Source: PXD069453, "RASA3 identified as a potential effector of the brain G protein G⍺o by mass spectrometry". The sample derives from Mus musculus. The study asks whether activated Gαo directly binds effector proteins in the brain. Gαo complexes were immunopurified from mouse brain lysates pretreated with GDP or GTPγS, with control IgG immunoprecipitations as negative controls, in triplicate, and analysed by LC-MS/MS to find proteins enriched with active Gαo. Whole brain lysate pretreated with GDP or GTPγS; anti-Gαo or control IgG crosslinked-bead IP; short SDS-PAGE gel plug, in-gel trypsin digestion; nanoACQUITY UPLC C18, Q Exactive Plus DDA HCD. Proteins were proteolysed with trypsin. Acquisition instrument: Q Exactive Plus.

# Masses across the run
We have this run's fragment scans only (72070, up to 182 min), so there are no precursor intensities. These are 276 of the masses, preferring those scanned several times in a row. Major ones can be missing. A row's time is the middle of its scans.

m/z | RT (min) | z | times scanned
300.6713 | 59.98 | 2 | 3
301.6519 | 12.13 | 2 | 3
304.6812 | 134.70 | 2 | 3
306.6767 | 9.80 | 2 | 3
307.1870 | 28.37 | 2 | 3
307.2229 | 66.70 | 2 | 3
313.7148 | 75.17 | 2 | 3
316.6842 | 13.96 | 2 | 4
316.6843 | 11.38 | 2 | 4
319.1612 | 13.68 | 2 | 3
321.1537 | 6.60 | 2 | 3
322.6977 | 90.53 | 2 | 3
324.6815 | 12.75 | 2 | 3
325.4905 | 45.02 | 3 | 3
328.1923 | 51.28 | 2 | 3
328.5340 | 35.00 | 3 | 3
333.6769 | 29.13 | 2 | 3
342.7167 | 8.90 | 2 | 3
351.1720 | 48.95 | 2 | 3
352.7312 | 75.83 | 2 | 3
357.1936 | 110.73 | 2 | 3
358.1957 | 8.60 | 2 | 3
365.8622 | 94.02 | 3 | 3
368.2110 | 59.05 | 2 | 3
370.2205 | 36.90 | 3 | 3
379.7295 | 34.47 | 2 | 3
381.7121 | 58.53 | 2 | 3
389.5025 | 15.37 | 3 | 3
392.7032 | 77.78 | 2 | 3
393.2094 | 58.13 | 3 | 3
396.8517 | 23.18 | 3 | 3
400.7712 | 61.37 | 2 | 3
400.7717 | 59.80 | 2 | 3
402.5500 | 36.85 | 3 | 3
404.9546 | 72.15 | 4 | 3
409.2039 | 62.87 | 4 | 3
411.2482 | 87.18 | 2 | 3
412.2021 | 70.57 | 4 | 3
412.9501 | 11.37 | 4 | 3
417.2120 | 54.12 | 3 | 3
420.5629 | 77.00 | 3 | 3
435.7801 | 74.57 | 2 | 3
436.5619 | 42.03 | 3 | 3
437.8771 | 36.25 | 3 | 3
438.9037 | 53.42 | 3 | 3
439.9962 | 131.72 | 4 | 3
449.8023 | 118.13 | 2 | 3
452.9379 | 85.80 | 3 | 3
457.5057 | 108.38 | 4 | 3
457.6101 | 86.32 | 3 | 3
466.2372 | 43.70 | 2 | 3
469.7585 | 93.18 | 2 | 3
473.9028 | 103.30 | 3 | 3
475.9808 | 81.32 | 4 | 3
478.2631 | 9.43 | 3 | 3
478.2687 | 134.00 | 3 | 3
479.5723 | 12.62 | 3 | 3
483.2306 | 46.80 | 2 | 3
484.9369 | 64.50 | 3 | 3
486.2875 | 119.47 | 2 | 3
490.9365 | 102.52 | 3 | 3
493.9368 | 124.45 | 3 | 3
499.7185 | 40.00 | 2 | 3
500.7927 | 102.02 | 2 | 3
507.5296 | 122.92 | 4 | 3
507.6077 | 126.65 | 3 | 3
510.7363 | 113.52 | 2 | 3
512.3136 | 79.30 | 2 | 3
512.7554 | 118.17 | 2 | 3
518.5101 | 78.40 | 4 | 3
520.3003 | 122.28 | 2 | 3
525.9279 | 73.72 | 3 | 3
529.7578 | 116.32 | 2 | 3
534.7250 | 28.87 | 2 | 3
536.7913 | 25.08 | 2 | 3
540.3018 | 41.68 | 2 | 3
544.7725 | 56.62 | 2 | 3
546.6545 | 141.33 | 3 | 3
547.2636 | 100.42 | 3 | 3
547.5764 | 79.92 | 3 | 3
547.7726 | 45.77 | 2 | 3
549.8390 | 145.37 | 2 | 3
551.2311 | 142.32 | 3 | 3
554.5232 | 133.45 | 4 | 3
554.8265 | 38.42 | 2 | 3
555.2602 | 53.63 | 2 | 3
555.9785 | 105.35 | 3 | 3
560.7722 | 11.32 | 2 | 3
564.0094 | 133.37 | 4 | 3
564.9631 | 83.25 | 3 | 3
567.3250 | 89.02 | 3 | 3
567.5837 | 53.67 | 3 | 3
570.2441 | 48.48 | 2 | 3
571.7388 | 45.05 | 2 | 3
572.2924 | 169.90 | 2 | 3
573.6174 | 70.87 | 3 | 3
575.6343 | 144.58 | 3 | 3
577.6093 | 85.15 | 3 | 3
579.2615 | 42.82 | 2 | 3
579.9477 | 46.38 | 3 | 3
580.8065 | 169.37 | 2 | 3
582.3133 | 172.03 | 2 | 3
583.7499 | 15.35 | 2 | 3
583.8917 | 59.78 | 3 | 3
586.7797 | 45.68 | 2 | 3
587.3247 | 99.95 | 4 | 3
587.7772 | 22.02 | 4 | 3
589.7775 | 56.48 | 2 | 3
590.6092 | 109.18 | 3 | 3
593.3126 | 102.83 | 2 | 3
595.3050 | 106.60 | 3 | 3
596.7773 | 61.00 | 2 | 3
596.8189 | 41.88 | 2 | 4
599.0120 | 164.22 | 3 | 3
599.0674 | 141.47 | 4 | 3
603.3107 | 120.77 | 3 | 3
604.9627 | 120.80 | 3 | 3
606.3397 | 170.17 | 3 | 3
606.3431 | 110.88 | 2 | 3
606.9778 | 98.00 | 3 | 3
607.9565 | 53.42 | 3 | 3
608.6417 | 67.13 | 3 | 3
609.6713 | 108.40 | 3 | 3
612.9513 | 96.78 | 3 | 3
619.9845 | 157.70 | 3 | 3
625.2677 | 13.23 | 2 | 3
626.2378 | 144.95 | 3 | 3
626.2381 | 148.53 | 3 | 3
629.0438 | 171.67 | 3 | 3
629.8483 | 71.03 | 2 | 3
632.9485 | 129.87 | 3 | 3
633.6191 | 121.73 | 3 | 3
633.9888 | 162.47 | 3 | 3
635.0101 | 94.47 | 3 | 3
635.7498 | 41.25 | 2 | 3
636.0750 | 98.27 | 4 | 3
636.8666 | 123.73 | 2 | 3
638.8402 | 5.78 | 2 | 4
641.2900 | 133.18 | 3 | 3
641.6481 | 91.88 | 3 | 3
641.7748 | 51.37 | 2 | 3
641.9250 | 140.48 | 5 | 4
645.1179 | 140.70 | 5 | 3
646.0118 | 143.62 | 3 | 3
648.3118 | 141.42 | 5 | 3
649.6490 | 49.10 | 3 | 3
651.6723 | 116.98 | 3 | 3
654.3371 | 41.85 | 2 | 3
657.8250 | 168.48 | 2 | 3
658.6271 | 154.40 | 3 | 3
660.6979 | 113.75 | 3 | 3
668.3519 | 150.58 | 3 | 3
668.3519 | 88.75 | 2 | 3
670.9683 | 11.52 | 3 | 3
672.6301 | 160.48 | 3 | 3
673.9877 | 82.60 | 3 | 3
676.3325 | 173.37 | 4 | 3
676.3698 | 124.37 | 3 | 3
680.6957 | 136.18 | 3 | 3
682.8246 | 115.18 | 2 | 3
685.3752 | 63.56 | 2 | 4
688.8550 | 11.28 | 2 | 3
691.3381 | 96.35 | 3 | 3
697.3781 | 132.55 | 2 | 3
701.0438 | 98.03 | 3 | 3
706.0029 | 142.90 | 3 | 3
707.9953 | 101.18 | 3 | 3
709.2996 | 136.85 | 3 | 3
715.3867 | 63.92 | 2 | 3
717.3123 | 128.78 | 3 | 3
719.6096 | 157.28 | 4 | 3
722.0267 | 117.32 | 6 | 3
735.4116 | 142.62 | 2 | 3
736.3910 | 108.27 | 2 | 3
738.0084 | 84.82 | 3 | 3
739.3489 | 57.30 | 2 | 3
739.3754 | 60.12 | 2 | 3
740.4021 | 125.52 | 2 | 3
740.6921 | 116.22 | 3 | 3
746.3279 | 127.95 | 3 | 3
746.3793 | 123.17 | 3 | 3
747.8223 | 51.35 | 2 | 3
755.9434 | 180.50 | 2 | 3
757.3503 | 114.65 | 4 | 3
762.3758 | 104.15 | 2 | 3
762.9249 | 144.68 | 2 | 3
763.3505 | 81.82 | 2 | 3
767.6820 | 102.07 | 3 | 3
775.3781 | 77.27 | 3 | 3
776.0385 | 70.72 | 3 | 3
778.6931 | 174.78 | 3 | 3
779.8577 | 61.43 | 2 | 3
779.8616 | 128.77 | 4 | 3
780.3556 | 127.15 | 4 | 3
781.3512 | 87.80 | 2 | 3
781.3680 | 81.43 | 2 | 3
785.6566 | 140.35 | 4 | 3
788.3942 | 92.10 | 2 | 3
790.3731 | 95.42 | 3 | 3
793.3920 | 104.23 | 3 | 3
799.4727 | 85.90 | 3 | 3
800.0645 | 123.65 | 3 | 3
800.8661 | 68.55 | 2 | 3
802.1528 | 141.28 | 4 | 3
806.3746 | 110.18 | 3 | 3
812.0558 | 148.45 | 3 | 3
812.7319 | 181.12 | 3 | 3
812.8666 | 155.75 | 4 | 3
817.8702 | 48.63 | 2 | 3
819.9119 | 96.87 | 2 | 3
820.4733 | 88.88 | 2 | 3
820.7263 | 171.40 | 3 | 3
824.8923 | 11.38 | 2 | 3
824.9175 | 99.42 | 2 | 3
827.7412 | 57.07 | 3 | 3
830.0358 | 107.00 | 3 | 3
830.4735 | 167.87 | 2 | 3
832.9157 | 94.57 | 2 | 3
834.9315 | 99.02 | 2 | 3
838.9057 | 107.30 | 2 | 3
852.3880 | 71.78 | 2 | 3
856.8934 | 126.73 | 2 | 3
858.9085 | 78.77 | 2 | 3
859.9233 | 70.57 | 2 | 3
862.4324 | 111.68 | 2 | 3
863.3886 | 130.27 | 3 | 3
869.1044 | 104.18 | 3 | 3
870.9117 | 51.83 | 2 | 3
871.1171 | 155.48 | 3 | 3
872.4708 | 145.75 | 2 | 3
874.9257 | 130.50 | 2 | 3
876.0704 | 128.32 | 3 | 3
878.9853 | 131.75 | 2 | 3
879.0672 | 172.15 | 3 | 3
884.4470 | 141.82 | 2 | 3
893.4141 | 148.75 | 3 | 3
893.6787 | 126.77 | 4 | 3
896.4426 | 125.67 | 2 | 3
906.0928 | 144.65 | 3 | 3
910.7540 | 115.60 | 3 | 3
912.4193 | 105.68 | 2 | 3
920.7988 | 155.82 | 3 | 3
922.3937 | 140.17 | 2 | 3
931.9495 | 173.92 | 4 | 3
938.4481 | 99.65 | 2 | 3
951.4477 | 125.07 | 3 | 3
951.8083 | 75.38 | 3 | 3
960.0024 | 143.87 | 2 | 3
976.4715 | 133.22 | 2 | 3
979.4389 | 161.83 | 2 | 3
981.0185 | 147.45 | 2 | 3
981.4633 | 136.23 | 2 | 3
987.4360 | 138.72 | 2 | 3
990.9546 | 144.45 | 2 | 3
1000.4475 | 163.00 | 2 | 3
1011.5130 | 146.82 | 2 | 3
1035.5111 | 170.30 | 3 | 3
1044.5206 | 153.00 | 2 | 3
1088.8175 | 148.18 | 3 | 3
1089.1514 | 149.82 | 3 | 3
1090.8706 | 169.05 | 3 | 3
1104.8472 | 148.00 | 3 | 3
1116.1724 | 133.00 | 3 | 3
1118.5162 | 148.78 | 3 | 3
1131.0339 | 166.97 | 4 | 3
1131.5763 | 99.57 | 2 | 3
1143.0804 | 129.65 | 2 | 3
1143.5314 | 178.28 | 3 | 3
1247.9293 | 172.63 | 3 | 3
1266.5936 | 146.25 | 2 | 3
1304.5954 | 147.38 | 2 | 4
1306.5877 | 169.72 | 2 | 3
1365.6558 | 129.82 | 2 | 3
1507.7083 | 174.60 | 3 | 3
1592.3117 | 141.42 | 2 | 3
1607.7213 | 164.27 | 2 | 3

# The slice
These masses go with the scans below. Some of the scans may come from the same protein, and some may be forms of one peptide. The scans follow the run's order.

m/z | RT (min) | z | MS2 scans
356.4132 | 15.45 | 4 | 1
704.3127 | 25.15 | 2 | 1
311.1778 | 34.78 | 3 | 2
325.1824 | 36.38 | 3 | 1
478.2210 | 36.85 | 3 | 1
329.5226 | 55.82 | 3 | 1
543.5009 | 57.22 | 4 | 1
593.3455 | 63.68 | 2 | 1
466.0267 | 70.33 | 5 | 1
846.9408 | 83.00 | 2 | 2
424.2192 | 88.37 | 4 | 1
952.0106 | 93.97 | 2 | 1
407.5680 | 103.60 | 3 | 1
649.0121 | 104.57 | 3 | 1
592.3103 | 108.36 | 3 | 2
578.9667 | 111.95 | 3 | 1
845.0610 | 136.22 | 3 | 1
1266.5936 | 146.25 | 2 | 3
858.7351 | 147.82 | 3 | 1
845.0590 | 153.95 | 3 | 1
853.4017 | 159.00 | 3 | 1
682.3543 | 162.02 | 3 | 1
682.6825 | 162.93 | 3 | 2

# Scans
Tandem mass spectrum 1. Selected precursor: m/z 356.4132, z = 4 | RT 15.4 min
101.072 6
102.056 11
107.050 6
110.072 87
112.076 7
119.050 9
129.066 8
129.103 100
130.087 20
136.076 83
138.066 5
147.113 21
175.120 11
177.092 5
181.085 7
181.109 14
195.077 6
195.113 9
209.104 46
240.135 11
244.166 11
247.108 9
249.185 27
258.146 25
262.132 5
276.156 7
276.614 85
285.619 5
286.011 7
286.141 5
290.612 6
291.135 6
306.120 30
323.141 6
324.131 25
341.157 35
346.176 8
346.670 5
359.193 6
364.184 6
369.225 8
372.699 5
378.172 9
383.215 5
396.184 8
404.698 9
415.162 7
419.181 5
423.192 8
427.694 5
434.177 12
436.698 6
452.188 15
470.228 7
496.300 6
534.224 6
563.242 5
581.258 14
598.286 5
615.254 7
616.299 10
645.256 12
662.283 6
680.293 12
Candidate: HADQYKEQM[+15.9949]EK (99%)
Source protein: Myosin-10 (Myh10, Q61879)
Annotated peaks: y_1 147.113, y_2 276.156, y_3 423.192, y_5 680.293, y_6 2+ 404.698, b_2 209.104, b_3 324.131, b_4 452.188, b_5 615.254, b_7 2+ 436.698, y_1-H2O 129.103, y_1-NH3 130.087, y_2-H2O 258.146, y_3-CH4SO 359.193, y_4-NH3 534.224, y_5-CH4SO 616.299, y_5-H2O 662.283, y_6-CH4SO 2+ 372.699, y_6-NH3 2+ 396.184, b_3-H2O 306.120, b_4-H2O 434.177, b_7-H2O 2+ 427.694, a_2 181.109, imm. Q 101.072, imm. E 102.056, imm. H 110.072, imm. Y 136.076

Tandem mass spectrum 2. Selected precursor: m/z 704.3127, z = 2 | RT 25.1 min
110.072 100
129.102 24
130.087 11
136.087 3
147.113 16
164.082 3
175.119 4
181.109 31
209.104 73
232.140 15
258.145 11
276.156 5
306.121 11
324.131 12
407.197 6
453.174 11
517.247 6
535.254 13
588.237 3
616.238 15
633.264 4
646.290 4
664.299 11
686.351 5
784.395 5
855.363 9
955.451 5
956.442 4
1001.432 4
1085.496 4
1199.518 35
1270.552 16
Compared with scan 1, the neutral mass is about 15.01 Da lighter. Shared peaks include that scan's b_2, b_3, y_1 and y_2.
Candidate: HADQ[+0.9840]YKEQMEK (99%)
Source protein: Myosin-10 (Myh10, Q61879)
Annotated peaks: y_1 147.113, y_2 276.156, y_3 407.197, y_4 535.254, y_5 664.299, y_7 955.451, y_9 1199.518, y_10 1270.552, b_2 209.104, b_3 324.131, b_4 453.174, b_5 616.238, b_8 1001.432, y_1-H2O 129.102, y_1-NH3 130.087, y_2-H2O 258.145, y_4-H2O 517.247, y_5-H2O 646.290, b_3-H2O 306.121, b_7-H2O 855.363, a_2 181.109, imm. H 110.072

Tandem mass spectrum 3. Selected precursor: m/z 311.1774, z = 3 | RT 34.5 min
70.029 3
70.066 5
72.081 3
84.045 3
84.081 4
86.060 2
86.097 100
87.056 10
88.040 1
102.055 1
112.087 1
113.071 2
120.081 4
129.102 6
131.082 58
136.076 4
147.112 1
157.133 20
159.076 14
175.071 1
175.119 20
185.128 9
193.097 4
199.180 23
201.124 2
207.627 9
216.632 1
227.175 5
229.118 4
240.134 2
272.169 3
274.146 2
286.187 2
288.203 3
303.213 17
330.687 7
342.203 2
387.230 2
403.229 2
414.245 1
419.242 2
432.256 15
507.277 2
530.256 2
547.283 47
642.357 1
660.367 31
Candidate: SALLDEKR (99%)
Source protein: Myosin-10 (Myh10, Q61879)
Annotated peaks: y_1 175.119, y_2 303.213, y_3 432.256, y_3 2+ 216.632, y_4 547.283, y_4 2+ 274.146, y_5 660.367, y_5 2+ 330.687, y_6 2+ 387.230, b_2 159.076, y_2-NH3 286.187, y_3-H2O 414.245, y_3-H2O 2+ 207.627, y_4-NH3 530.256, y_5-H2O 642.357, a_2 131.082, AL-CO internal 157.133, AL internal 185.128, LL-CO internal 199.180, LD-CO internal 201.124, LL internal 227.175, LD internal 229.118, LLD internal 342.203, imm. E-H2O 84.045, imm. K-NH3 84.081, imm. L/I 86.097, imm. D 88.040, imm. E 102.055, imm. R-NH3 112.087

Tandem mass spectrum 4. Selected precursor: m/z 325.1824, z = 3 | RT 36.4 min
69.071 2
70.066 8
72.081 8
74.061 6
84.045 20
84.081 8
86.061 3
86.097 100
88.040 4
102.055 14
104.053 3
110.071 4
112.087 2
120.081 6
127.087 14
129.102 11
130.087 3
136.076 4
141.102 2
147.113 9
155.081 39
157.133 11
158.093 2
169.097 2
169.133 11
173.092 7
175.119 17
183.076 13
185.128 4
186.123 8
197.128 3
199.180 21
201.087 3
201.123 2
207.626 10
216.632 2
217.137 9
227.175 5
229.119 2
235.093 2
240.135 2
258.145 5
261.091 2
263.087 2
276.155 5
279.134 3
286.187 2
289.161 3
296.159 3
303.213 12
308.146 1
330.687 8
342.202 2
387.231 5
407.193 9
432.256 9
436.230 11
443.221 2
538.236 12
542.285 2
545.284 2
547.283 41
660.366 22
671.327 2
Relative to scan 3, this peptide measures about 42.01 Da heavier. Shared peaks include that scan's y_1, y_2, y_3, y_3 2+, y_4, y_5, y_5 2+ and y_6 2+. Shifted by that mass: that scan's b_2 to 201.087.
Candidate: [+42.0106]-SALLDEKR (85%)
Source protein: Myosin-10 (Myh10, Q61879)
Annotated peaks: y_1 175.119, y_2 303.213, y_3 432.256, y_3 2+ 216.632, y_4 547.283, y_5 660.366, y_5 2+ 330.687, y_6 2+ 387.231, b_2 201.087, b_5 542.285, b_6 671.327, y_1-NH3 158.093, y_2-NH3 286.187, y_3-H2O 2+ 207.626, b_2-H2O 183.076, b_3-H2O 296.159, a_1 102.055, a_2 173.092, AL-CO internal 157.133, AL internal 185.128, LL-CO internal 199.180, LD-CO internal 201.123, LL internal 227.175, LD internal 229.119, EK-H2O internal 240.135, EK internal 258.145, LLD internal 342.202, imm. E-H2O 84.045, imm. K-NH3 84.081, imm. L/I 86.097, imm. D 88.040, imm. R-NH3 112.087

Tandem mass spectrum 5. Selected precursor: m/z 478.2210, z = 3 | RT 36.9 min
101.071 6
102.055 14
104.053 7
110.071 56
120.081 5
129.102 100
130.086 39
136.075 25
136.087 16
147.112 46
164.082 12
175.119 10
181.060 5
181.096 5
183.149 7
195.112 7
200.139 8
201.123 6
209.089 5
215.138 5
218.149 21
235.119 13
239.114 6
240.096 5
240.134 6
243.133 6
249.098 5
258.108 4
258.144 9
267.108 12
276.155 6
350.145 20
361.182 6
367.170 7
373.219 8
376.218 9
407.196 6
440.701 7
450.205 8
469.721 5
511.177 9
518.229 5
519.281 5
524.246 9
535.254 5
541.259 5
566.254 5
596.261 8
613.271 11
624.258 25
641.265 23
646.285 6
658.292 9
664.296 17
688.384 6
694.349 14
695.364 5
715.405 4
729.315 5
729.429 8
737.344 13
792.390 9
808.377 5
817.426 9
Relative to scan 2, this peptide measures about 25.03 Da heavier. The peaks in common include scan 2's y_1, y_2, y_3, y_4 and y_5. Shifted by that mass: scan 2's b_5 to 641.265.
Candidate: [+26.0157]-HADQYKEQMEK (85%)
Source protein: Myosin-10 (Myh10, Q61879)
Annotated peaks: y_1 147.112, y_2 276.155, y_3 407.196, y_4 535.254, y_5 664.296, y_6 792.390, b_1 164.082, b_2 235.119, b_3 350.145, b_5 641.265, y_1-H2O 129.102, y_1-NH3 130.086, y_2-H2O 258.144, y_4-NH3 518.229, y_5-H2O 646.285, y_7-NH3 2+ 469.721, b_7-H2O 2+ 440.701, a_1 136.087, a_5 613.271, EQ-H2O internal 240.096, EQ internal 258.108, imm. Q 101.071, imm. E 102.055, imm. M 104.053, imm. H 110.071, imm. Y 136.075

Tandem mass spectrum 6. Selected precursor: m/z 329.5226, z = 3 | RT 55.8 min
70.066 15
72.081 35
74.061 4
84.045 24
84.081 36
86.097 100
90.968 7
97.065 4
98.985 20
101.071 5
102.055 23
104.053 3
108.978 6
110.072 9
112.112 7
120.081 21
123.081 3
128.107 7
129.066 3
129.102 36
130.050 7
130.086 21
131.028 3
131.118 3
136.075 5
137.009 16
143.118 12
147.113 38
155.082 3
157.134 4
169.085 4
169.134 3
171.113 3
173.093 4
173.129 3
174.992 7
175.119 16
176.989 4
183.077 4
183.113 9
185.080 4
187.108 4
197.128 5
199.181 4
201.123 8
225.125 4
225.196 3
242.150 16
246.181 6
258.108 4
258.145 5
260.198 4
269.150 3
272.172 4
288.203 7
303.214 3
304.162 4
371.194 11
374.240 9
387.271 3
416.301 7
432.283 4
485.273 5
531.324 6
Candidate: LQELEGAVK (99%)
Source protein: Myosin-10 (Myh10, Q61879)
Annotated peaks: y_1 147.113, y_1 2+ 74.061, y_2 246.181, y_4 374.240, b_2 242.150, b_3 371.194, y_1-H2O 129.102, y_1-NH3 130.086, y_5-H2O 485.273, b_2-NH3 225.125, EGA internal 258.108, imm. V 72.081, imm. E-H2O 84.045, imm. K-NH3 84.081, imm. L/I 86.097, imm. Q 101.071, imm. E 102.055

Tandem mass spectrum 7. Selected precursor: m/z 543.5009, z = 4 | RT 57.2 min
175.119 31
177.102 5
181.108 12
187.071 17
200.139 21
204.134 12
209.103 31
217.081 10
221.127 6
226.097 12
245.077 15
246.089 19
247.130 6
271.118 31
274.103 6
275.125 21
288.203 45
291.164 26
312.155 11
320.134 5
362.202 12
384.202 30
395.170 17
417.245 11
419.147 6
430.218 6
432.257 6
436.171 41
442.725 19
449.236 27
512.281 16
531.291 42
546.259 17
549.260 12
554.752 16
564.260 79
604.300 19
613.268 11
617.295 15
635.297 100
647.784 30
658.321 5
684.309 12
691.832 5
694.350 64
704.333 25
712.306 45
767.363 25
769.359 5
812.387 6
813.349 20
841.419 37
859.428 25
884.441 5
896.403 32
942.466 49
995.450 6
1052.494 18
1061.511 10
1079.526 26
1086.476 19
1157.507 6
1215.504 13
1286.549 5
Candidate: HAEQERDELADEIAN[+0.9840]SASGK (99%)
Source protein: Myosin-10 (Myh10, Q61879)
Annotated peaks: y_2 204.134, y_3 291.164, y_4 362.202, y_5 449.236, y_6 564.260, y_7 635.297, b_2 209.103, b_9 2+ 554.752, b_11 2+ 647.784, b_12 2+ 712.306, b_3-H2O 320.134, a_2 181.108, AN[+0.9840]S internal 274.103

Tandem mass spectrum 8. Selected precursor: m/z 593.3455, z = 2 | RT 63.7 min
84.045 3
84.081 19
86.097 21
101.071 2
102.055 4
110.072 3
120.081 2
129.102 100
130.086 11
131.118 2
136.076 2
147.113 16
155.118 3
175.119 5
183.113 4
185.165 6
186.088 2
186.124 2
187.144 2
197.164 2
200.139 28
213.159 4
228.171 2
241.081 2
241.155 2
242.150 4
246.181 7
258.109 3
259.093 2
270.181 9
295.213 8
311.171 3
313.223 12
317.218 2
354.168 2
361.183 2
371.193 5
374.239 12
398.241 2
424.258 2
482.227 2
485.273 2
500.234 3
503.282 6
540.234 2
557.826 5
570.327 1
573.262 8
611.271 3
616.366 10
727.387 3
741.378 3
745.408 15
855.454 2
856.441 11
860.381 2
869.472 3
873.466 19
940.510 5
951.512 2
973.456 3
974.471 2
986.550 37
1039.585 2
Compared with scan 6, this peptide measures about 199.13 Da heavier. Shared peaks include that scan's y_1, y_2 and y_4. Moved by the same mass: that scan's b_3 to 570.327 (b_5 here).
Candidate: AKLQELEGAVK (99%)
Source protein: Myosin-10 (Myh10, Q61879)
Annotated peaks: y_1 147.113, y_2 246.181, y_3 317.218, y_4 374.239, y_5 503.282, y_6 616.366, y_7 745.408, y_8 873.466, y_9 986.550, y_10 2+ 557.826, b_2 200.139, b_3 313.223, b_5 570.327, b_8 869.472, b_9 940.510, b_10 1039.585, y_1-H2O 129.102, y_1-NH3 130.086, y_2-H2O 228.171, y_5-H2O 485.273, y_8-H2O 855.454, y_8-NH3 856.441, b_2-NH3 183.113, b_3-H2O 295.213, b_4-NH3 424.258, LQ internal 242.150, QE internal 258.109, LQE internal 371.193, QELE internal 500.234, imm. E-H2O 84.045, imm. K-NH3 84.081, imm. L/I 86.097, imm. Q 101.071, imm. E 102.055

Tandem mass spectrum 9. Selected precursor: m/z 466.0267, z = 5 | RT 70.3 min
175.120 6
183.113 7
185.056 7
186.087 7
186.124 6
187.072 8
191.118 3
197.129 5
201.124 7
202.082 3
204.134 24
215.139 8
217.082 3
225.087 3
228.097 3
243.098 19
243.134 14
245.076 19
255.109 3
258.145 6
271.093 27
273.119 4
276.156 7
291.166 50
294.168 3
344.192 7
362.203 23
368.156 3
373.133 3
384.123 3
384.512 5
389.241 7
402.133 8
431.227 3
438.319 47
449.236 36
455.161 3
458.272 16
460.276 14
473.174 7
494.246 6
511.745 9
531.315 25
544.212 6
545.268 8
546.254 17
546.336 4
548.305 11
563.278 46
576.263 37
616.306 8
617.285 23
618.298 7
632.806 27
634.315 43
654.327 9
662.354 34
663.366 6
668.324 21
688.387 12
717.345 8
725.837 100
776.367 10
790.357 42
Relative to scan 7, the neutral mass is about 155.12 Da heavier. The peaks in common include that scan's y_2, y_3, y_4 and y_5.
Candidate: RHAEQERDELADEIANSASGK (99%)
Source protein: Myosin-10 (Myh10, Q61879)
Annotated peaks: y_2 204.134, y_3 291.166, y_4 362.203, y_5 449.236, y_6 563.278, y_7 634.315, b_2 294.168, b_4 494.246, b_8 2+ 511.745, b_9 2+ 576.263, b_9 3+ 384.512, b_10 2+ 632.806, b_11 2+ 668.324, b_12 2+ 725.837, b_13 2+ 790.357, y_2-H2O 186.124, y_4-H2O 344.192, y_5-H2O 431.227, y_6-H2O 545.268, y_6-NH3 546.254, y_7-H2O 616.306, y_7-NH3 617.285, b_2-H2O 276.156, AN internal 186.087, AD internal 187.072, NS internal 202.082, EL-CO internal 215.139, DE-CO internal 217.082, EL internal 243.134, DE internal 245.076, ANS-H2O internal 255.109, ANS internal 273.119

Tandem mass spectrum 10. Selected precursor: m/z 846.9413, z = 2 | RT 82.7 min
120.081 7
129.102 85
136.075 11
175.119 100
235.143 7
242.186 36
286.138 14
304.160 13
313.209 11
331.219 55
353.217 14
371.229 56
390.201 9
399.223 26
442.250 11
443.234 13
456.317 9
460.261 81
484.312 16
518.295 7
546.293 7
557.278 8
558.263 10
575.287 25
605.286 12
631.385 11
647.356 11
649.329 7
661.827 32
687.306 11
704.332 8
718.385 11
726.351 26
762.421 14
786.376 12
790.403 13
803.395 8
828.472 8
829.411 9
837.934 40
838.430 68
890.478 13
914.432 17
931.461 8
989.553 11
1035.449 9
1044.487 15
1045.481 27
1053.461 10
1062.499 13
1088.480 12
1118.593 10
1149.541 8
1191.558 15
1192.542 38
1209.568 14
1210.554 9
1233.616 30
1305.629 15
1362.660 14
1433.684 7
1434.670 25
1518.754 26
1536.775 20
Candidate: LKEIFMQVEDERR (99%)
Source protein: Myosin-10 (Myh10, Q61879)
Annotated peaks: y_1 175.119, y_2 331.219, y_3 460.261, y_4 575.287, y_5 704.332, y_6 803.395, y_7 931.461, y_8 1062.499, y_9 1209.568, y_9 2+ 605.286, y_10 2+ 661.827, y_11 2+ 726.351, y_12 2+ 790.403, b_2 242.186, b_3 371.229, b_4 484.312, b_5 631.385, b_6 762.421, b_7 890.478, b_8 989.553, b_9 1118.593, b_10 1233.616, b_11 1362.660, b_12 1518.754, y_2-H2O 313.209, y_3-H2O 442.250, y_3-NH3 443.234, y_4-H2O 557.278, y_4-NH3 558.263, y_5-NH3 687.306, y_6-NH3 786.376, y_7-NH3 914.432, y_8-H2O 1044.487, y_8-NH3 1045.481, y_9-H2O 1191.558, y_9-NH3 1192.542, y_10-NH3 1305.629, y_11-H2O 1433.684, y_11-NH3 1434.670, b_3-H2O 353.217, a_4 456.317, precursor-H2O 2+ 837.934, precursor-NH3 2+ 838.430, EIF internal 390.201, KEIF internal 518.295, imm. F 120.081

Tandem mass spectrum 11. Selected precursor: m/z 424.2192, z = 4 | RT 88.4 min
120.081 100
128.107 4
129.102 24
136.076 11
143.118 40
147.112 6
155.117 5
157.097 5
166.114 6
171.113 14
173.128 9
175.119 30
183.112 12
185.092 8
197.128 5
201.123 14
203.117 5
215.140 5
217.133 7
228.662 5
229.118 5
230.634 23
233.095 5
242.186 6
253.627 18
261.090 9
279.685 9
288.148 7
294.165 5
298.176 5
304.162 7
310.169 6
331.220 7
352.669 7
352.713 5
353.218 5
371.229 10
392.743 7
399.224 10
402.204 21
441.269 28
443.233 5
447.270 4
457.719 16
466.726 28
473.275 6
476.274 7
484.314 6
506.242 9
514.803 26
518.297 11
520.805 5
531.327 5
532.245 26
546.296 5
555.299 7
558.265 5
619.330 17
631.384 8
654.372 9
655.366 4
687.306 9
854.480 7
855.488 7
Relative to scan 10, the neutral mass is about 0.98 Da heavier. The peaks in common include scan 10's b_2, b_3, b_4, b_5, y_1 and y_2.
Candidate: LKEIFMQ[+0.9840]VEDERR (99%)
Source protein: Myosin-10 (Myh10, Q61879)
Annotated peaks: y_1 175.119, y_2 331.220, y_2 2+ 166.114, y_3 2+ 230.634, y_4 2+ 288.148, y_5 2+ 352.669, y_6 2+ 402.204, y_7 2+ 466.726, y_8 2+ 532.245, b_2 242.186, b_3 371.229, b_4 484.314, b_5 631.384, y_3-NH3 443.233, y_4-NH3 558.265, y_5-NH3 687.306, y_7-H2O 2+ 457.719, b_3-H2O 353.218, Q[+0.9840]V-CO internal 201.123, Q[+0.9840]V internal 229.118, MQ[+0.9840]-CO internal 233.095, MQ[+0.9840] internal 261.090, KEIF internal 518.297, imm. F 120.081

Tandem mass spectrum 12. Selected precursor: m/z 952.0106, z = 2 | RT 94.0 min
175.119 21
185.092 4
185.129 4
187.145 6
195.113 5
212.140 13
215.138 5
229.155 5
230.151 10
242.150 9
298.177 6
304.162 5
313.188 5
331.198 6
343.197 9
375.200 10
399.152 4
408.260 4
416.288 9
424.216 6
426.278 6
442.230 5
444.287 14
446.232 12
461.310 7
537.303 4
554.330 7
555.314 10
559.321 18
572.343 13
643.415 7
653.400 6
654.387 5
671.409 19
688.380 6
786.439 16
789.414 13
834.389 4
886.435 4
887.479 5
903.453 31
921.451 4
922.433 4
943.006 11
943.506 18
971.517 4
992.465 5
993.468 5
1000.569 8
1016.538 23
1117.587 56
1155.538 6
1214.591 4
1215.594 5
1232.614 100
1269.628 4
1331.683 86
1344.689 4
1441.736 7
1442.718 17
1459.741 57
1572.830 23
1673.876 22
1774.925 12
Candidate: KTTLQVDTLNTELAAER (99%)
Source protein: Myosin-10 (Myh10, Q61879)
Annotated peaks: y_1 175.119, y_2 304.162, y_3 375.200, y_4 446.232, y_5 559.321, y_7 789.414, y_8 903.453, y_9 1016.538, y_10 1117.587, y_11 1232.614, y_12 1331.683, y_13 1459.741, y_14 1572.830, y_15 1673.876, y_16 1774.925, b_2 230.151, b_3 331.198, b_4 444.287, b_5 572.343, b_6 671.409, b_7 786.439, b_8 887.479, b_9 1000.569, y_8-NH3 886.435, y_11-NH3 1215.594, y_13-H2O 1441.736, y_13-NH3 1442.718, b_2-H2O 212.140, b_3-H2O 313.188, b_5-H2O 554.330, b_5-NH3 555.314, b_6-H2O 653.400, b_6-NH3 654.387, a_4 416.288, a_6 643.415, precursor-H2O 2+ 943.006, precursor-NH3 2+ 943.506, LA internal 185.129, TL-CO internal 187.145, TL internal 215.138, LQ internal 242.150, TLQ internal 343.197

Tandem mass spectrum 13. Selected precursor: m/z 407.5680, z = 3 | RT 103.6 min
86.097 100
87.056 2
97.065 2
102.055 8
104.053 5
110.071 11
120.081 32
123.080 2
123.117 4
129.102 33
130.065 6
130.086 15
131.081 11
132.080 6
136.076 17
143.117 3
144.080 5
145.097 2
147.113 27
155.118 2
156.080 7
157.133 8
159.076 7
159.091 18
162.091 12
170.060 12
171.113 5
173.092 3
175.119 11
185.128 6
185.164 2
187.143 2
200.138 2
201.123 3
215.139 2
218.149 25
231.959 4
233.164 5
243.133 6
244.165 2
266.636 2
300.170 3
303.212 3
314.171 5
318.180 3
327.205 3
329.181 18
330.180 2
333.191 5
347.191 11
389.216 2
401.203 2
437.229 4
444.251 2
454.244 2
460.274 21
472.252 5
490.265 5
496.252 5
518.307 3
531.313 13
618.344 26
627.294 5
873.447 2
Candidate: [+42.0106]-FKATISALEAK (85%)
Source protein: Myosin-10 (Myh10, Q61879)
Annotated peaks: y_1 147.113, y_2 218.149, y_3 347.191, y_4 460.274, y_5 531.313, y_6 618.344, b_2 318.180, b_3 389.216, b_4 490.265, y_1-H2O 129.102, y_1-NH3 130.086, y_2-H2O 200.138, y_2-NH3 201.123, y_3-H2O 329.181, b_2-H2O 300.170, b_4-H2O 472.252, a_1 162.091, SA-CO internal 131.081, AT-CO internal 145.097, AL-CO internal 157.133, SA internal 159.076, AT internal 173.092, AL internal 185.128, TI-CO internal 187.143, TI internal 215.139, LE internal 243.133, ALE internal 314.171, SALE internal 401.203, imm. L/I 86.097, imm. E 102.055, imm. F 120.081

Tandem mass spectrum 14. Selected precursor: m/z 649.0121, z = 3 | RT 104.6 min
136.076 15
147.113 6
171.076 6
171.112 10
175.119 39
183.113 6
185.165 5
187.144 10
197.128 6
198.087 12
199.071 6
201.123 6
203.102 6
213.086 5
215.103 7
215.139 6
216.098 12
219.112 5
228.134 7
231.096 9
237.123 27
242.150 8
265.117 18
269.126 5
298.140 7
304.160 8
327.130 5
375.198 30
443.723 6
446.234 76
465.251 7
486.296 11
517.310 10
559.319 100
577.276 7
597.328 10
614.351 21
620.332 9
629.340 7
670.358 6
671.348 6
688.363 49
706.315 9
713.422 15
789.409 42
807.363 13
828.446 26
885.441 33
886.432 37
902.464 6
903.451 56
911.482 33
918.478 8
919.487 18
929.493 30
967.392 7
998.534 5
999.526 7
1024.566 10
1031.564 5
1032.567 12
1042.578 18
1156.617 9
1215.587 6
Compared with scan 12, this peptide measures about 42.01 Da heavier. The peaks in common include scan 12's y_1, y_2, y_3, y_4, y_5, y_7 and y_8. Moved by the same mass: that scan's b_4 to 486.296, b_5 to 614.351, b_6 to 713.422, b_7 to 828.446, b_8 to 929.493.
Candidate: [+42.0106]-KTTLQVDTLNTELAAER (85%)
Source protein: Myosin-10 (Myh10, Q61879)
Annotated peaks: y_1 175.119, y_2 304.160, y_3 375.198, y_4 446.234, y_5 559.319, y_6 688.363, y_7 789.409, y_8 903.451, b_1 171.112, b_4 486.296, b_5 614.351, b_6 713.422, b_7 828.446, b_8 929.493, b_8 2+ 465.251, b_9 1042.578, b_10 1156.617, b_11 2+ 629.340, y_6-H2O 670.358, y_8-H2O 885.441, y_8-NH3 886.432, y_9-H2O 998.534, y_11-NH3 1215.587, b_5-NH3 597.328, b_8-H2O 911.482, b_9-H2O 1024.566, b_11-H2O 2+ 620.332, TL-CO internal 187.144, TL-H2O internal 197.128, NT-H2O internal 198.087, TT internal 203.102, TE-H2O internal 213.086, VD internal 215.103, TL internal 215.139, NT internal 216.098, QV internal 228.134, TE internal 231.096, LQ internal 242.150

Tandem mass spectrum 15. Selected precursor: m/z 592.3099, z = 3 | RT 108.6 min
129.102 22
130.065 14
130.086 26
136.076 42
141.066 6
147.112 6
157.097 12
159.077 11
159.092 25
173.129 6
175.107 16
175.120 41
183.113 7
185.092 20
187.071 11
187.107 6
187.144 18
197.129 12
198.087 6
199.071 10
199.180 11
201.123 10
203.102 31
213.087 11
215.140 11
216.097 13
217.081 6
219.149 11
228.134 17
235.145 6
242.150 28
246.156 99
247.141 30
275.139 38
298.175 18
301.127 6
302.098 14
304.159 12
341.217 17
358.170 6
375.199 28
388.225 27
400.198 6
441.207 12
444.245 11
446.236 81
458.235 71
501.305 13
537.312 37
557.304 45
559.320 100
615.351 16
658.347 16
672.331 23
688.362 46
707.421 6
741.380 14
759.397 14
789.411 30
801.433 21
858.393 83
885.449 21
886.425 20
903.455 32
Compared with scan 12, the neutral mass is about 128.10 Da lighter. Shared peaks include that scan's y_1, y_2, y_3, y_4, y_5, y_7 and y_8. Moved by the same mass: that scan's b_3 to 203.102 (b_2 here), b_5 to 444.245 (b_4 here), b_7 to 658.347 (b_6 here), b_8 to 759.397 (b_7 here).
Candidate: TTLQVDTLNTELAAER (99%)
Source protein: Myosin-10 (Myh10, Q61879)
Annotated peaks: y_1 175.120, y_2 304.159, y_3 375.199, y_4 446.236, y_5 559.320, y_6 688.362, y_7 789.411, y_8 903.455, b_2 203.102, b_4 444.245, b_6 658.347, b_7 759.397, y_3-NH3 358.170, y_8-H2O 885.449, y_8-NH3 886.425, b_2-H2O 185.092, b_3-H2O 298.175, b_7-H2O 741.380, a_2 175.107, LQV internal 341.217

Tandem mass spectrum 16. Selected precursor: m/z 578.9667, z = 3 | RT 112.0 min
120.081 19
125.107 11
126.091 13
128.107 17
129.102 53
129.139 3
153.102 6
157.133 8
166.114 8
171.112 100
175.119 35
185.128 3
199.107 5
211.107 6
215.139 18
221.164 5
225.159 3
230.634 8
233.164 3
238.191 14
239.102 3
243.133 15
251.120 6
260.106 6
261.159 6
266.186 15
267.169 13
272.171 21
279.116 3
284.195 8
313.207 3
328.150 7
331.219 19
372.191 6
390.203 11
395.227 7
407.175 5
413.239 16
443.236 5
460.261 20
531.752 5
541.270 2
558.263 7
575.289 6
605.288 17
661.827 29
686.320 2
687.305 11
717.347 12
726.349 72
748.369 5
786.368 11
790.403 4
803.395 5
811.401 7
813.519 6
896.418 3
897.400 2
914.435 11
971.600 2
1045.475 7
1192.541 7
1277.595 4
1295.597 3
Relative to scan 10, this peptide measures about 42.01 Da heavier. Shared peaks include scan 10's y_2, y_3, y_4, y_6, y_9 2+, y_10 2+, y_11 2+ and y_12 2+. Shifted by that mass: scan 10's b_2 to 284.195, b_3 to 413.239.
Candidate: [+42.0106]-LKEIFMQVEDERR (80%) or LK[+42.0106]EIFMQVEDERR (5%)
The fragments leave the site open.
Source protein: Myosin-10 (Myh10, Q61879)
Annotated peaks, assuming the first: y_1 175.119, y_2 331.219, y_2 2+ 166.114, y_3 460.261, y_3 2+ 230.634, y_4 575.289, y_6 803.395, y_8 2+ 531.752, y_9 2+ 605.288, y_10 2+ 661.827, y_11 2+ 726.349, y_12 2+ 790.403, b_2 284.195, b_3 413.239, y_2-H2O 313.207, y_3-NH3 443.236, y_4-NH3 558.263, y_5-H2O 686.320, y_5-NH3 687.305, y_6-NH3 786.368, y_7-NH3 914.435, y_8-NH3 1045.475, y_9-NH3 1192.541, y_11-H2O 2+ 717.347, b_2-H2O 266.186, b_2-NH3 267.169, b_3-H2O 395.227, a_1 128.107, EI-CO internal 215.139, IF-CO internal 233.164, EI internal 243.133, FM-CO internal 251.120, MQ internal 260.106, IF internal 261.159, FM internal 279.116, EIF-H2O internal 372.191, EIF internal 390.203, FMQ internal 407.175, imm. F 120.081

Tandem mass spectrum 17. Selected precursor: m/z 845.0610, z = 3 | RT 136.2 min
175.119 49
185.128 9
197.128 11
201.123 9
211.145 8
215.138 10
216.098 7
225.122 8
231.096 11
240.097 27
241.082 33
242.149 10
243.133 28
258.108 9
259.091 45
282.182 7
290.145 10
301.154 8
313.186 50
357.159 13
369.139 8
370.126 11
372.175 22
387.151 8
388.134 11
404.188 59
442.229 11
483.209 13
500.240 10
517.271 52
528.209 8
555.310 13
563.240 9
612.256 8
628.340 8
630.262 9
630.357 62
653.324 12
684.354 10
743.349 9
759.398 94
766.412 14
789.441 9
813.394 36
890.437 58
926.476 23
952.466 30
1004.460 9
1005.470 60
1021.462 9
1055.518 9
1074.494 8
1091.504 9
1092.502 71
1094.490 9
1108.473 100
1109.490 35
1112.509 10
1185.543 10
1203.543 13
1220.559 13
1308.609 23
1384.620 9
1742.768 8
Candidate: IAQLEEELEEEQSN[+0.9840]MELLNDR (99%)
Source protein: Myosin-10 (Myh10, Q61879)
Annotated peaks: y_1 175.119, y_2 290.145, y_3 404.188, y_4 517.271, y_5 630.357, y_6 759.398, y_7 890.437, y_8 1005.470, y_9 1092.502, y_10 1220.559, b_2 185.128, b_3 313.186, b_5 555.310, b_6 684.354, b_7 813.394, b_8 926.476, b_9 1055.518, y_4-NH3 500.240, y_9-H2O 1074.494, y_10-NH3 1203.543, LE-CO internal 215.138, QS internal 216.098, LE-H2O internal 225.122, EE-CO internal 231.096, EQ-H2O internal 240.097, EE-H2O internal 241.082, QL internal 242.149, LE internal 243.133, EQ internal 258.108, EE internal 259.091, EEQ-H2O internal 369.139, EEE-H2O internal 370.126, LEE internal 372.175, EEQ internal 387.151, EEE internal 388.134, AQLE internal 442.229

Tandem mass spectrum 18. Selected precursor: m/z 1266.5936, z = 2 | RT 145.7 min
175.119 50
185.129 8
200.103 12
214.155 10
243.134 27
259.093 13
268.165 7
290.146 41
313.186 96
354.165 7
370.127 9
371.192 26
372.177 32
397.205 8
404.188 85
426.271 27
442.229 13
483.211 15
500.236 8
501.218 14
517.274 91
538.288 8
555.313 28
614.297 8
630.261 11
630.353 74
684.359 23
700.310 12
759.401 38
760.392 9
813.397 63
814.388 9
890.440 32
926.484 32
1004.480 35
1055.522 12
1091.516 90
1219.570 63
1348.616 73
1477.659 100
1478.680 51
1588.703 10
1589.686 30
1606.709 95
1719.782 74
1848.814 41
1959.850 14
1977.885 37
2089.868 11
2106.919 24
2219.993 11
Relative to scan 17, the neutral mass is about 0.99 Da lighter. Recurring here: that scan's b_9, y_1, y_2, y_3, y_4, y_5, y_6 and y_7. Moved by the same mass: scan 17's y_8 to 1004.480, y_9 to 1091.516, y_10 to 1219.570.
Candidate: IAQLEEELEEEQSNMELLNDR (99%)
Source protein: Myosin-10 (Myh10, Q61879)
Annotated peaks: y_1 175.119, y_2 290.146, y_3 404.188, y_4 517.274, y_5 630.353, y_6 759.401, y_7 890.440, y_8 1004.480, y_9 1091.516, y_10 1219.570, y_11 1348.616, y_12 1477.659, y_13 1606.709, y_14 1719.782, y_15 1848.814, y_16 1977.885, y_17 2106.919, y_18 2219.993, b_2 185.129, b_3 313.186, b_4 426.271, b_5 555.313, b_6 684.359, b_7 813.397, b_8 926.484, b_9 1055.522, y_13-H2O 1588.703, y_13-NH3 1589.686, y_16-H2O 1959.850, y_17-NH3 2089.868, b_5-NH3 538.288, AQ internal 200.103, LE internal 243.134, EE internal 259.093, LEE-H2O internal 354.165, QLE internal 371.192, LEE internal 372.177, AQLE internal 442.229, QLEE internal 500.236, LEEE internal 501.218

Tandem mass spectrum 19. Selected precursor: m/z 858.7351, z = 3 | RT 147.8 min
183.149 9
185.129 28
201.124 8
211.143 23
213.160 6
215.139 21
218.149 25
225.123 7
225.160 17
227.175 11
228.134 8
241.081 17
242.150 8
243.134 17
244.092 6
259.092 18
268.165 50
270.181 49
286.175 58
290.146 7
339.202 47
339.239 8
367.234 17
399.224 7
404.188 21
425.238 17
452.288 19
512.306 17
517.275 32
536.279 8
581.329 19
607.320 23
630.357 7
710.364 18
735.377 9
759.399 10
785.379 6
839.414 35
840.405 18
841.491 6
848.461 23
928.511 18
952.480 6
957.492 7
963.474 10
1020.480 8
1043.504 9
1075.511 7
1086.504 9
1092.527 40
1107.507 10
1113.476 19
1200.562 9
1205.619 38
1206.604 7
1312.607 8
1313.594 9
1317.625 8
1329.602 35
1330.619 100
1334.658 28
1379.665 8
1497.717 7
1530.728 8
Against scan 18, the neutral mass is about 42.01 Da heavier. Shared peaks include that scan's y_2, y_3, y_4, y_5 and y_6.
Candidate: [+26.0157]-IAQLEEELEEEQSNM[+15.9949]ELLNDR (90%)
Source protein: Myosin-10 (Myh10, Q61879)
Annotated peaks: y_2 290.146, y_3 404.188, y_4 517.275, y_5 630.357, y_6 759.399, y_8 1020.480, y_9 1107.507, b_2 211.143, b_3 339.202, b_4 452.288, b_5 581.329, b_6 710.364, b_7 839.414, a_2 183.149

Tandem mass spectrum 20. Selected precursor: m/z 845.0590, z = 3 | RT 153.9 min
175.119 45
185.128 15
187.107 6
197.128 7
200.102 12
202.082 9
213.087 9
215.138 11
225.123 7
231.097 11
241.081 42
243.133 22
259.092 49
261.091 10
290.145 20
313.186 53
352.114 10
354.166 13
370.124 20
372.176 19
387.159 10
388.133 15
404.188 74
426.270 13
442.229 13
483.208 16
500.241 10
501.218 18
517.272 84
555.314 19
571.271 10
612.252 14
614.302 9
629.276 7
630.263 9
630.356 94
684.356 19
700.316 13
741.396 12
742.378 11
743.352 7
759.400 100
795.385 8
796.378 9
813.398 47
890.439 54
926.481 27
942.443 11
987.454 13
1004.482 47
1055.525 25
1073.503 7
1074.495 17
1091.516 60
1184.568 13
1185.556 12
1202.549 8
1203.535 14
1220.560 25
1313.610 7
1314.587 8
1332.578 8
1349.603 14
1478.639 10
Same precursor as scan 17, but 18 min later. A modification may sit on another residue here, which would move the fragments between the two sites. Shared peaks include scan 17's y_1, y_2, y_3, y_4, y_5, y_6, y_7 and y_10.
Candidate: IAQLEEELEEEQ[+0.9840]SNMELLNDR (99%)
Source protein: Myosin-10 (Myh10, Q61879)
Annotated peaks: y_1 175.119, y_2 290.145, y_3 404.188, y_4 517.272, y_5 630.356, y_6 759.400, y_7 890.439, y_8 1004.482, y_9 1091.516, y_10 1220.560, y_11 1349.603, y_12 1478.639, b_2 185.128, b_3 313.186, b_4 426.270, b_5 555.314, b_6 684.356, b_7 813.398, b_8 926.481, b_9 1055.525, b_10 1184.568, b_11 1313.610, y_3-NH3 387.159, y_4-NH3 500.241, y_6-NH3 742.378, y_8-NH3 987.454, y_9-H2O 1073.503, y_9-NH3 1074.495, y_10-H2O 1202.549, y_10-NH3 1203.535, y_11-NH3 1332.578, b_7-H2O 795.385, b_7-NH3 796.378, AQ internal 200.102, SN internal 202.082, LE-CO internal 215.138, LE-H2O internal 225.123, EE-CO internal 231.097, EE-H2O internal 241.081, LE internal 243.133, EE internal 259.092, ME internal 261.091, LEE-H2O internal 354.166, EEE-H2O internal 370.124, LEE internal 372.176, EEE internal 388.133, AQLE internal 442.229, LEEE internal 501.218

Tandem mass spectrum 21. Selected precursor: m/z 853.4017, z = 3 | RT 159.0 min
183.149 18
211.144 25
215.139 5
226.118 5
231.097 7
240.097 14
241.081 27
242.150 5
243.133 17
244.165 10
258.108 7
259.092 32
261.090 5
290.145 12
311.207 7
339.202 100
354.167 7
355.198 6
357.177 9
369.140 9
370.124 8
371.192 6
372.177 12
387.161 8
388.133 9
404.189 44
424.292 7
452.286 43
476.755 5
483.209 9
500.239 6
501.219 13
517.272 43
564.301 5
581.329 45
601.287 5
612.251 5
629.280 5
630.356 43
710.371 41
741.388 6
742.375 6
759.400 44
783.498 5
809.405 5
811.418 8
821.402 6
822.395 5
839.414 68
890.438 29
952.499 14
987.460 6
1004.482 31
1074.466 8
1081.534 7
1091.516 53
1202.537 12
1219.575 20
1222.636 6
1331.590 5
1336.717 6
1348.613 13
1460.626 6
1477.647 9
Compared with scan 19, the neutral mass is about 16.00 Da lighter. Shared peaks include that scan's b_5, b_6, b_7, y_2, y_3, y_4, y_5 and y_6. Shifted by that mass: scan 19's y_8 to 1004.482, y_9 to 1091.516.
Candidate: [+26.0157]-IAQLEEELEEEQSNMELLNDR (90%)
Source protein: Myosin-10 (Myh10, Q61879)
Annotated peaks: y_2 290.145, y_3 404.189, y_4 517.272, y_5 630.356, y_6 759.400, y_7 890.438, y_8 1004.482, y_9 1091.516, y_10 1219.575, y_11 1348.613, y_12 1477.647, b_2 211.144, b_3 339.202, b_4 452.286, b_5 581.329, b_6 710.371, b_7 839.414, b_8 952.499, b_9 1081.534, y_3-NH3 387.161, y_6-H2O 741.388, y_6-NH3 742.375, y_8-NH3 987.460, y_10-NH3 1202.537, y_10-H2O 2+ 601.287, y_11-NH3 1331.590, y_12-NH3 1460.626, b_5-NH3 564.301, b_7-H2O 821.402, b_7-NH3 822.395, a_2 183.149, a_3 311.207, a_4 424.292, a_7 811.418, LE-CO internal 215.139, EE-CO internal 231.097, EQ-H2O internal 240.097, EE-H2O internal 241.081, QL internal 242.150, LE internal 243.133, EQ internal 258.108, EE internal 259.092, ME internal 261.090, LEE-H2O internal 354.167, EEE-H2O internal 370.124, QLE internal 371.192, LEE internal 372.177, EEE internal 388.133, LEEE internal 501.219

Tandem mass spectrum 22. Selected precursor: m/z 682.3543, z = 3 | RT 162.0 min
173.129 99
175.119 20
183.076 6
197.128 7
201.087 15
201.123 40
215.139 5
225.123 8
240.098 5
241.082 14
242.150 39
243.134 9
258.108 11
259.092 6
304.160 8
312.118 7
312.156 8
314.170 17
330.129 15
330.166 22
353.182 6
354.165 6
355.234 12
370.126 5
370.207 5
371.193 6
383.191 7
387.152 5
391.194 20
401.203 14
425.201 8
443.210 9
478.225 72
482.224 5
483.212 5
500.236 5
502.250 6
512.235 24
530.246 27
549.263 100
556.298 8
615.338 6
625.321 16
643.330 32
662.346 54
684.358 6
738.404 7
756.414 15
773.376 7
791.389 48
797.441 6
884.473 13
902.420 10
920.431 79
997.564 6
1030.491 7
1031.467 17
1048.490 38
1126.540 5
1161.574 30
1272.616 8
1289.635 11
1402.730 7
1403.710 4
Candidate: SLEAEILQLQEELASSER (99%)
Source protein: Myosin-10 (Myh10, Q61879)
Annotated peaks: y_1 175.119, y_2 304.160, y_3 391.194, y_4 478.225, y_5 549.263, y_6 662.346, y_7 791.389, y_8 920.431, y_9 1048.490, y_10 1161.574, y_11 1289.635, y_12 1402.730, b_2 201.123, b_3 330.166, b_4 401.203, b_5 530.246, b_6 643.330, b_7 756.414, b_8 884.473, b_9 997.564, y_7-H2O 773.376, y_8-H2O 902.420, y_9-NH3 1031.467, y_11-NH3 1272.616, b_3-H2O 312.156, b_4-H2O 383.191, b_5-H2O 512.235, b_6-H2O 625.321, b_7-H2O 738.404, a_2 173.129, a_5 502.250, a_6 615.338, EA-H2O internal 183.076, EA internal 201.087, LE-CO internal 215.139, LE-H2O internal 225.123, QE-H2O internal 240.098, EE-H2O internal 241.082, LQ internal 242.150, LE internal 243.134, QE internal 258.108, EE internal 259.092, EAE-H2O internal 312.118, LEA internal 314.170, EAE internal 330.129, LQE-H2O internal 353.182, ILQ internal 355.234, QLQ internal 370.207, LQE internal 371.193, QEE internal 387.152, LEAE internal 443.210, LQEE internal 500.236

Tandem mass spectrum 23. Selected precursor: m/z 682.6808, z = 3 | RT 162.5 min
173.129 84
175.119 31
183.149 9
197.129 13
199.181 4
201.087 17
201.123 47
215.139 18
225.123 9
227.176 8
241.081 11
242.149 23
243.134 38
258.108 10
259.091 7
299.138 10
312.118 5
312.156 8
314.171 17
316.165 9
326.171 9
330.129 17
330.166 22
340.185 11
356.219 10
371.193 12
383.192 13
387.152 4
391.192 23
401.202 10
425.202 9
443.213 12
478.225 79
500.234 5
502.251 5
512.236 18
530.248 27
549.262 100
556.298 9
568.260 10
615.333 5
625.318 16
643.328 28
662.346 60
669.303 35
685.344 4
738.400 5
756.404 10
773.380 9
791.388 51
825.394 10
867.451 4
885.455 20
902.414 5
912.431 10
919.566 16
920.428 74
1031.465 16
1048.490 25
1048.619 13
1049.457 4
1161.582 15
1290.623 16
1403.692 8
Against scan 22, this peptide measures about 0.98 Da heavier. Shared peaks include scan 22's y_3, y_4, y_5, y_6, y_7, y_8, y_9 and y_10. Moved by the same mass: that scan's b_8 to 885.455, y_11 to 1290.623, y_12 to 1403.692.
Candidate: SLEAEILQ[+0.9840]LQEELASSER (99%)
Source protein: Myosin-10 (Myh10, Q61879)
Annotated peaks: y_1 175.119, y_3 391.192, y_4 478.225, y_5 549.262, y_6 662.346, y_7 791.388, y_8 920.428, y_9 1048.490, y_10 1161.582, y_11 1290.623, y_12 1403.692, b_2 201.123, b_3 330.166, b_4 401.202, b_5 530.248, b_6 643.328, b_8 885.455, y_7-H2O 773.380, y_8-H2O 902.414, y_9-NH3 1031.465, b_3-H2O 312.156, b_4-H2O 383.192, b_5-H2O 512.236, b_6-H2O 625.318, b_7-H2O 738.400, b_8-H2O 867.451, a_2 173.129, a_5 502.251, a_6 615.333, IL-CO internal 199.181, EA internal 201.087, LE-CO internal 215.139, LE-H2O internal 225.123, IL internal 227.176, EE-H2O internal 241.081, LQ internal 242.149, LE internal 243.134, QE internal 258.108, EE internal 259.091, EAE-H2O internal 312.118, LEA internal 314.171, EAE internal 330.129, EIL internal 356.219, Q[+0.9840]LQ internal 371.193, QEE internal 387.152, LEAE internal 443.213, Q[+0.9840]LQE internal 500.234

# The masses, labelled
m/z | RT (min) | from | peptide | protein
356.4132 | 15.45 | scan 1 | HADQYKEQM[+15.9949]EK | Myh10
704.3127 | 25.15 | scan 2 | HADQ[+0.9840]YKEQMEK | Myh10
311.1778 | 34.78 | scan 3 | SALLDEKR | Myh10
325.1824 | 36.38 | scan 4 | [+42.0106]-SALLDEKR | Myh10
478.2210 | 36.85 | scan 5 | [+26.0157]-HADQYKEQMEK | Myh10
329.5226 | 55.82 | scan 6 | LQELEGAVK | Myh10
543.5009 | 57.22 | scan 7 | HAEQERDELADEIAN[+0.9840]SASGK | Myh10
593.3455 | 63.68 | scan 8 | AKLQELEGAVK | Myh10
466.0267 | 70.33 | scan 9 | RHAEQERDELADEIANSASGK | Myh10
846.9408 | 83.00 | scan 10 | LKEIFMQVEDERR | Myh10
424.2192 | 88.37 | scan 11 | LKEIFMQ[+0.9840]VEDERR | Myh10
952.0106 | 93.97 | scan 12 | KTTLQVDTLNTELAAER | Myh10
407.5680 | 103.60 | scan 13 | [+42.0106]-FKATISALEAK | Myh10
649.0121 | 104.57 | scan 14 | [+42.0106]-KTTLQVDTLNTELAAER | Myh10
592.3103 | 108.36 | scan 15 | TTLQVDTLNTELAAER | Myh10
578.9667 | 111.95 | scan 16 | [+42.0106]-LKEIFMQVEDERR (site uncertain) | Myh10
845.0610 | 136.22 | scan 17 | IAQLEEELEEEQSN[+0.9840]MELLNDR | Myh10
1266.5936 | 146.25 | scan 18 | IAQLEEELEEEQSNMELLNDR | Myh10
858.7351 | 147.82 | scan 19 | [+26.0157]-IAQLEEELEEEQSNM[+15.9949]ELLNDR | Myh10
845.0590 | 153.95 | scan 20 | IAQLEEELEEEQ[+0.9840]SNMELLNDR | Myh10
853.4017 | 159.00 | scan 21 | [+26.0157]-IAQLEEELEEEQSNMELLNDR | Myh10
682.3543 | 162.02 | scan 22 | SLEAEILQLQEELASSER | Myh10
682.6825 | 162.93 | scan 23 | SLEAEILQ[+0.9840]LQEELASSER | Myh10

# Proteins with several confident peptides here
- Scans 1, 2, 3, 4, 5, 6, 7, 8, 9, 10, 11, 12, 13, 14, 15, 16, 17, 18, 19, 20, 21, 22 and 23: 12 peptides of Myosin-10 (Myh10, Q61879). These scans cover residues 1684-1701, 1704-1732, 1738-1758, 1761-1777, 1799-1809, 1812-1822 and 1851-1874 of its 1976 residues.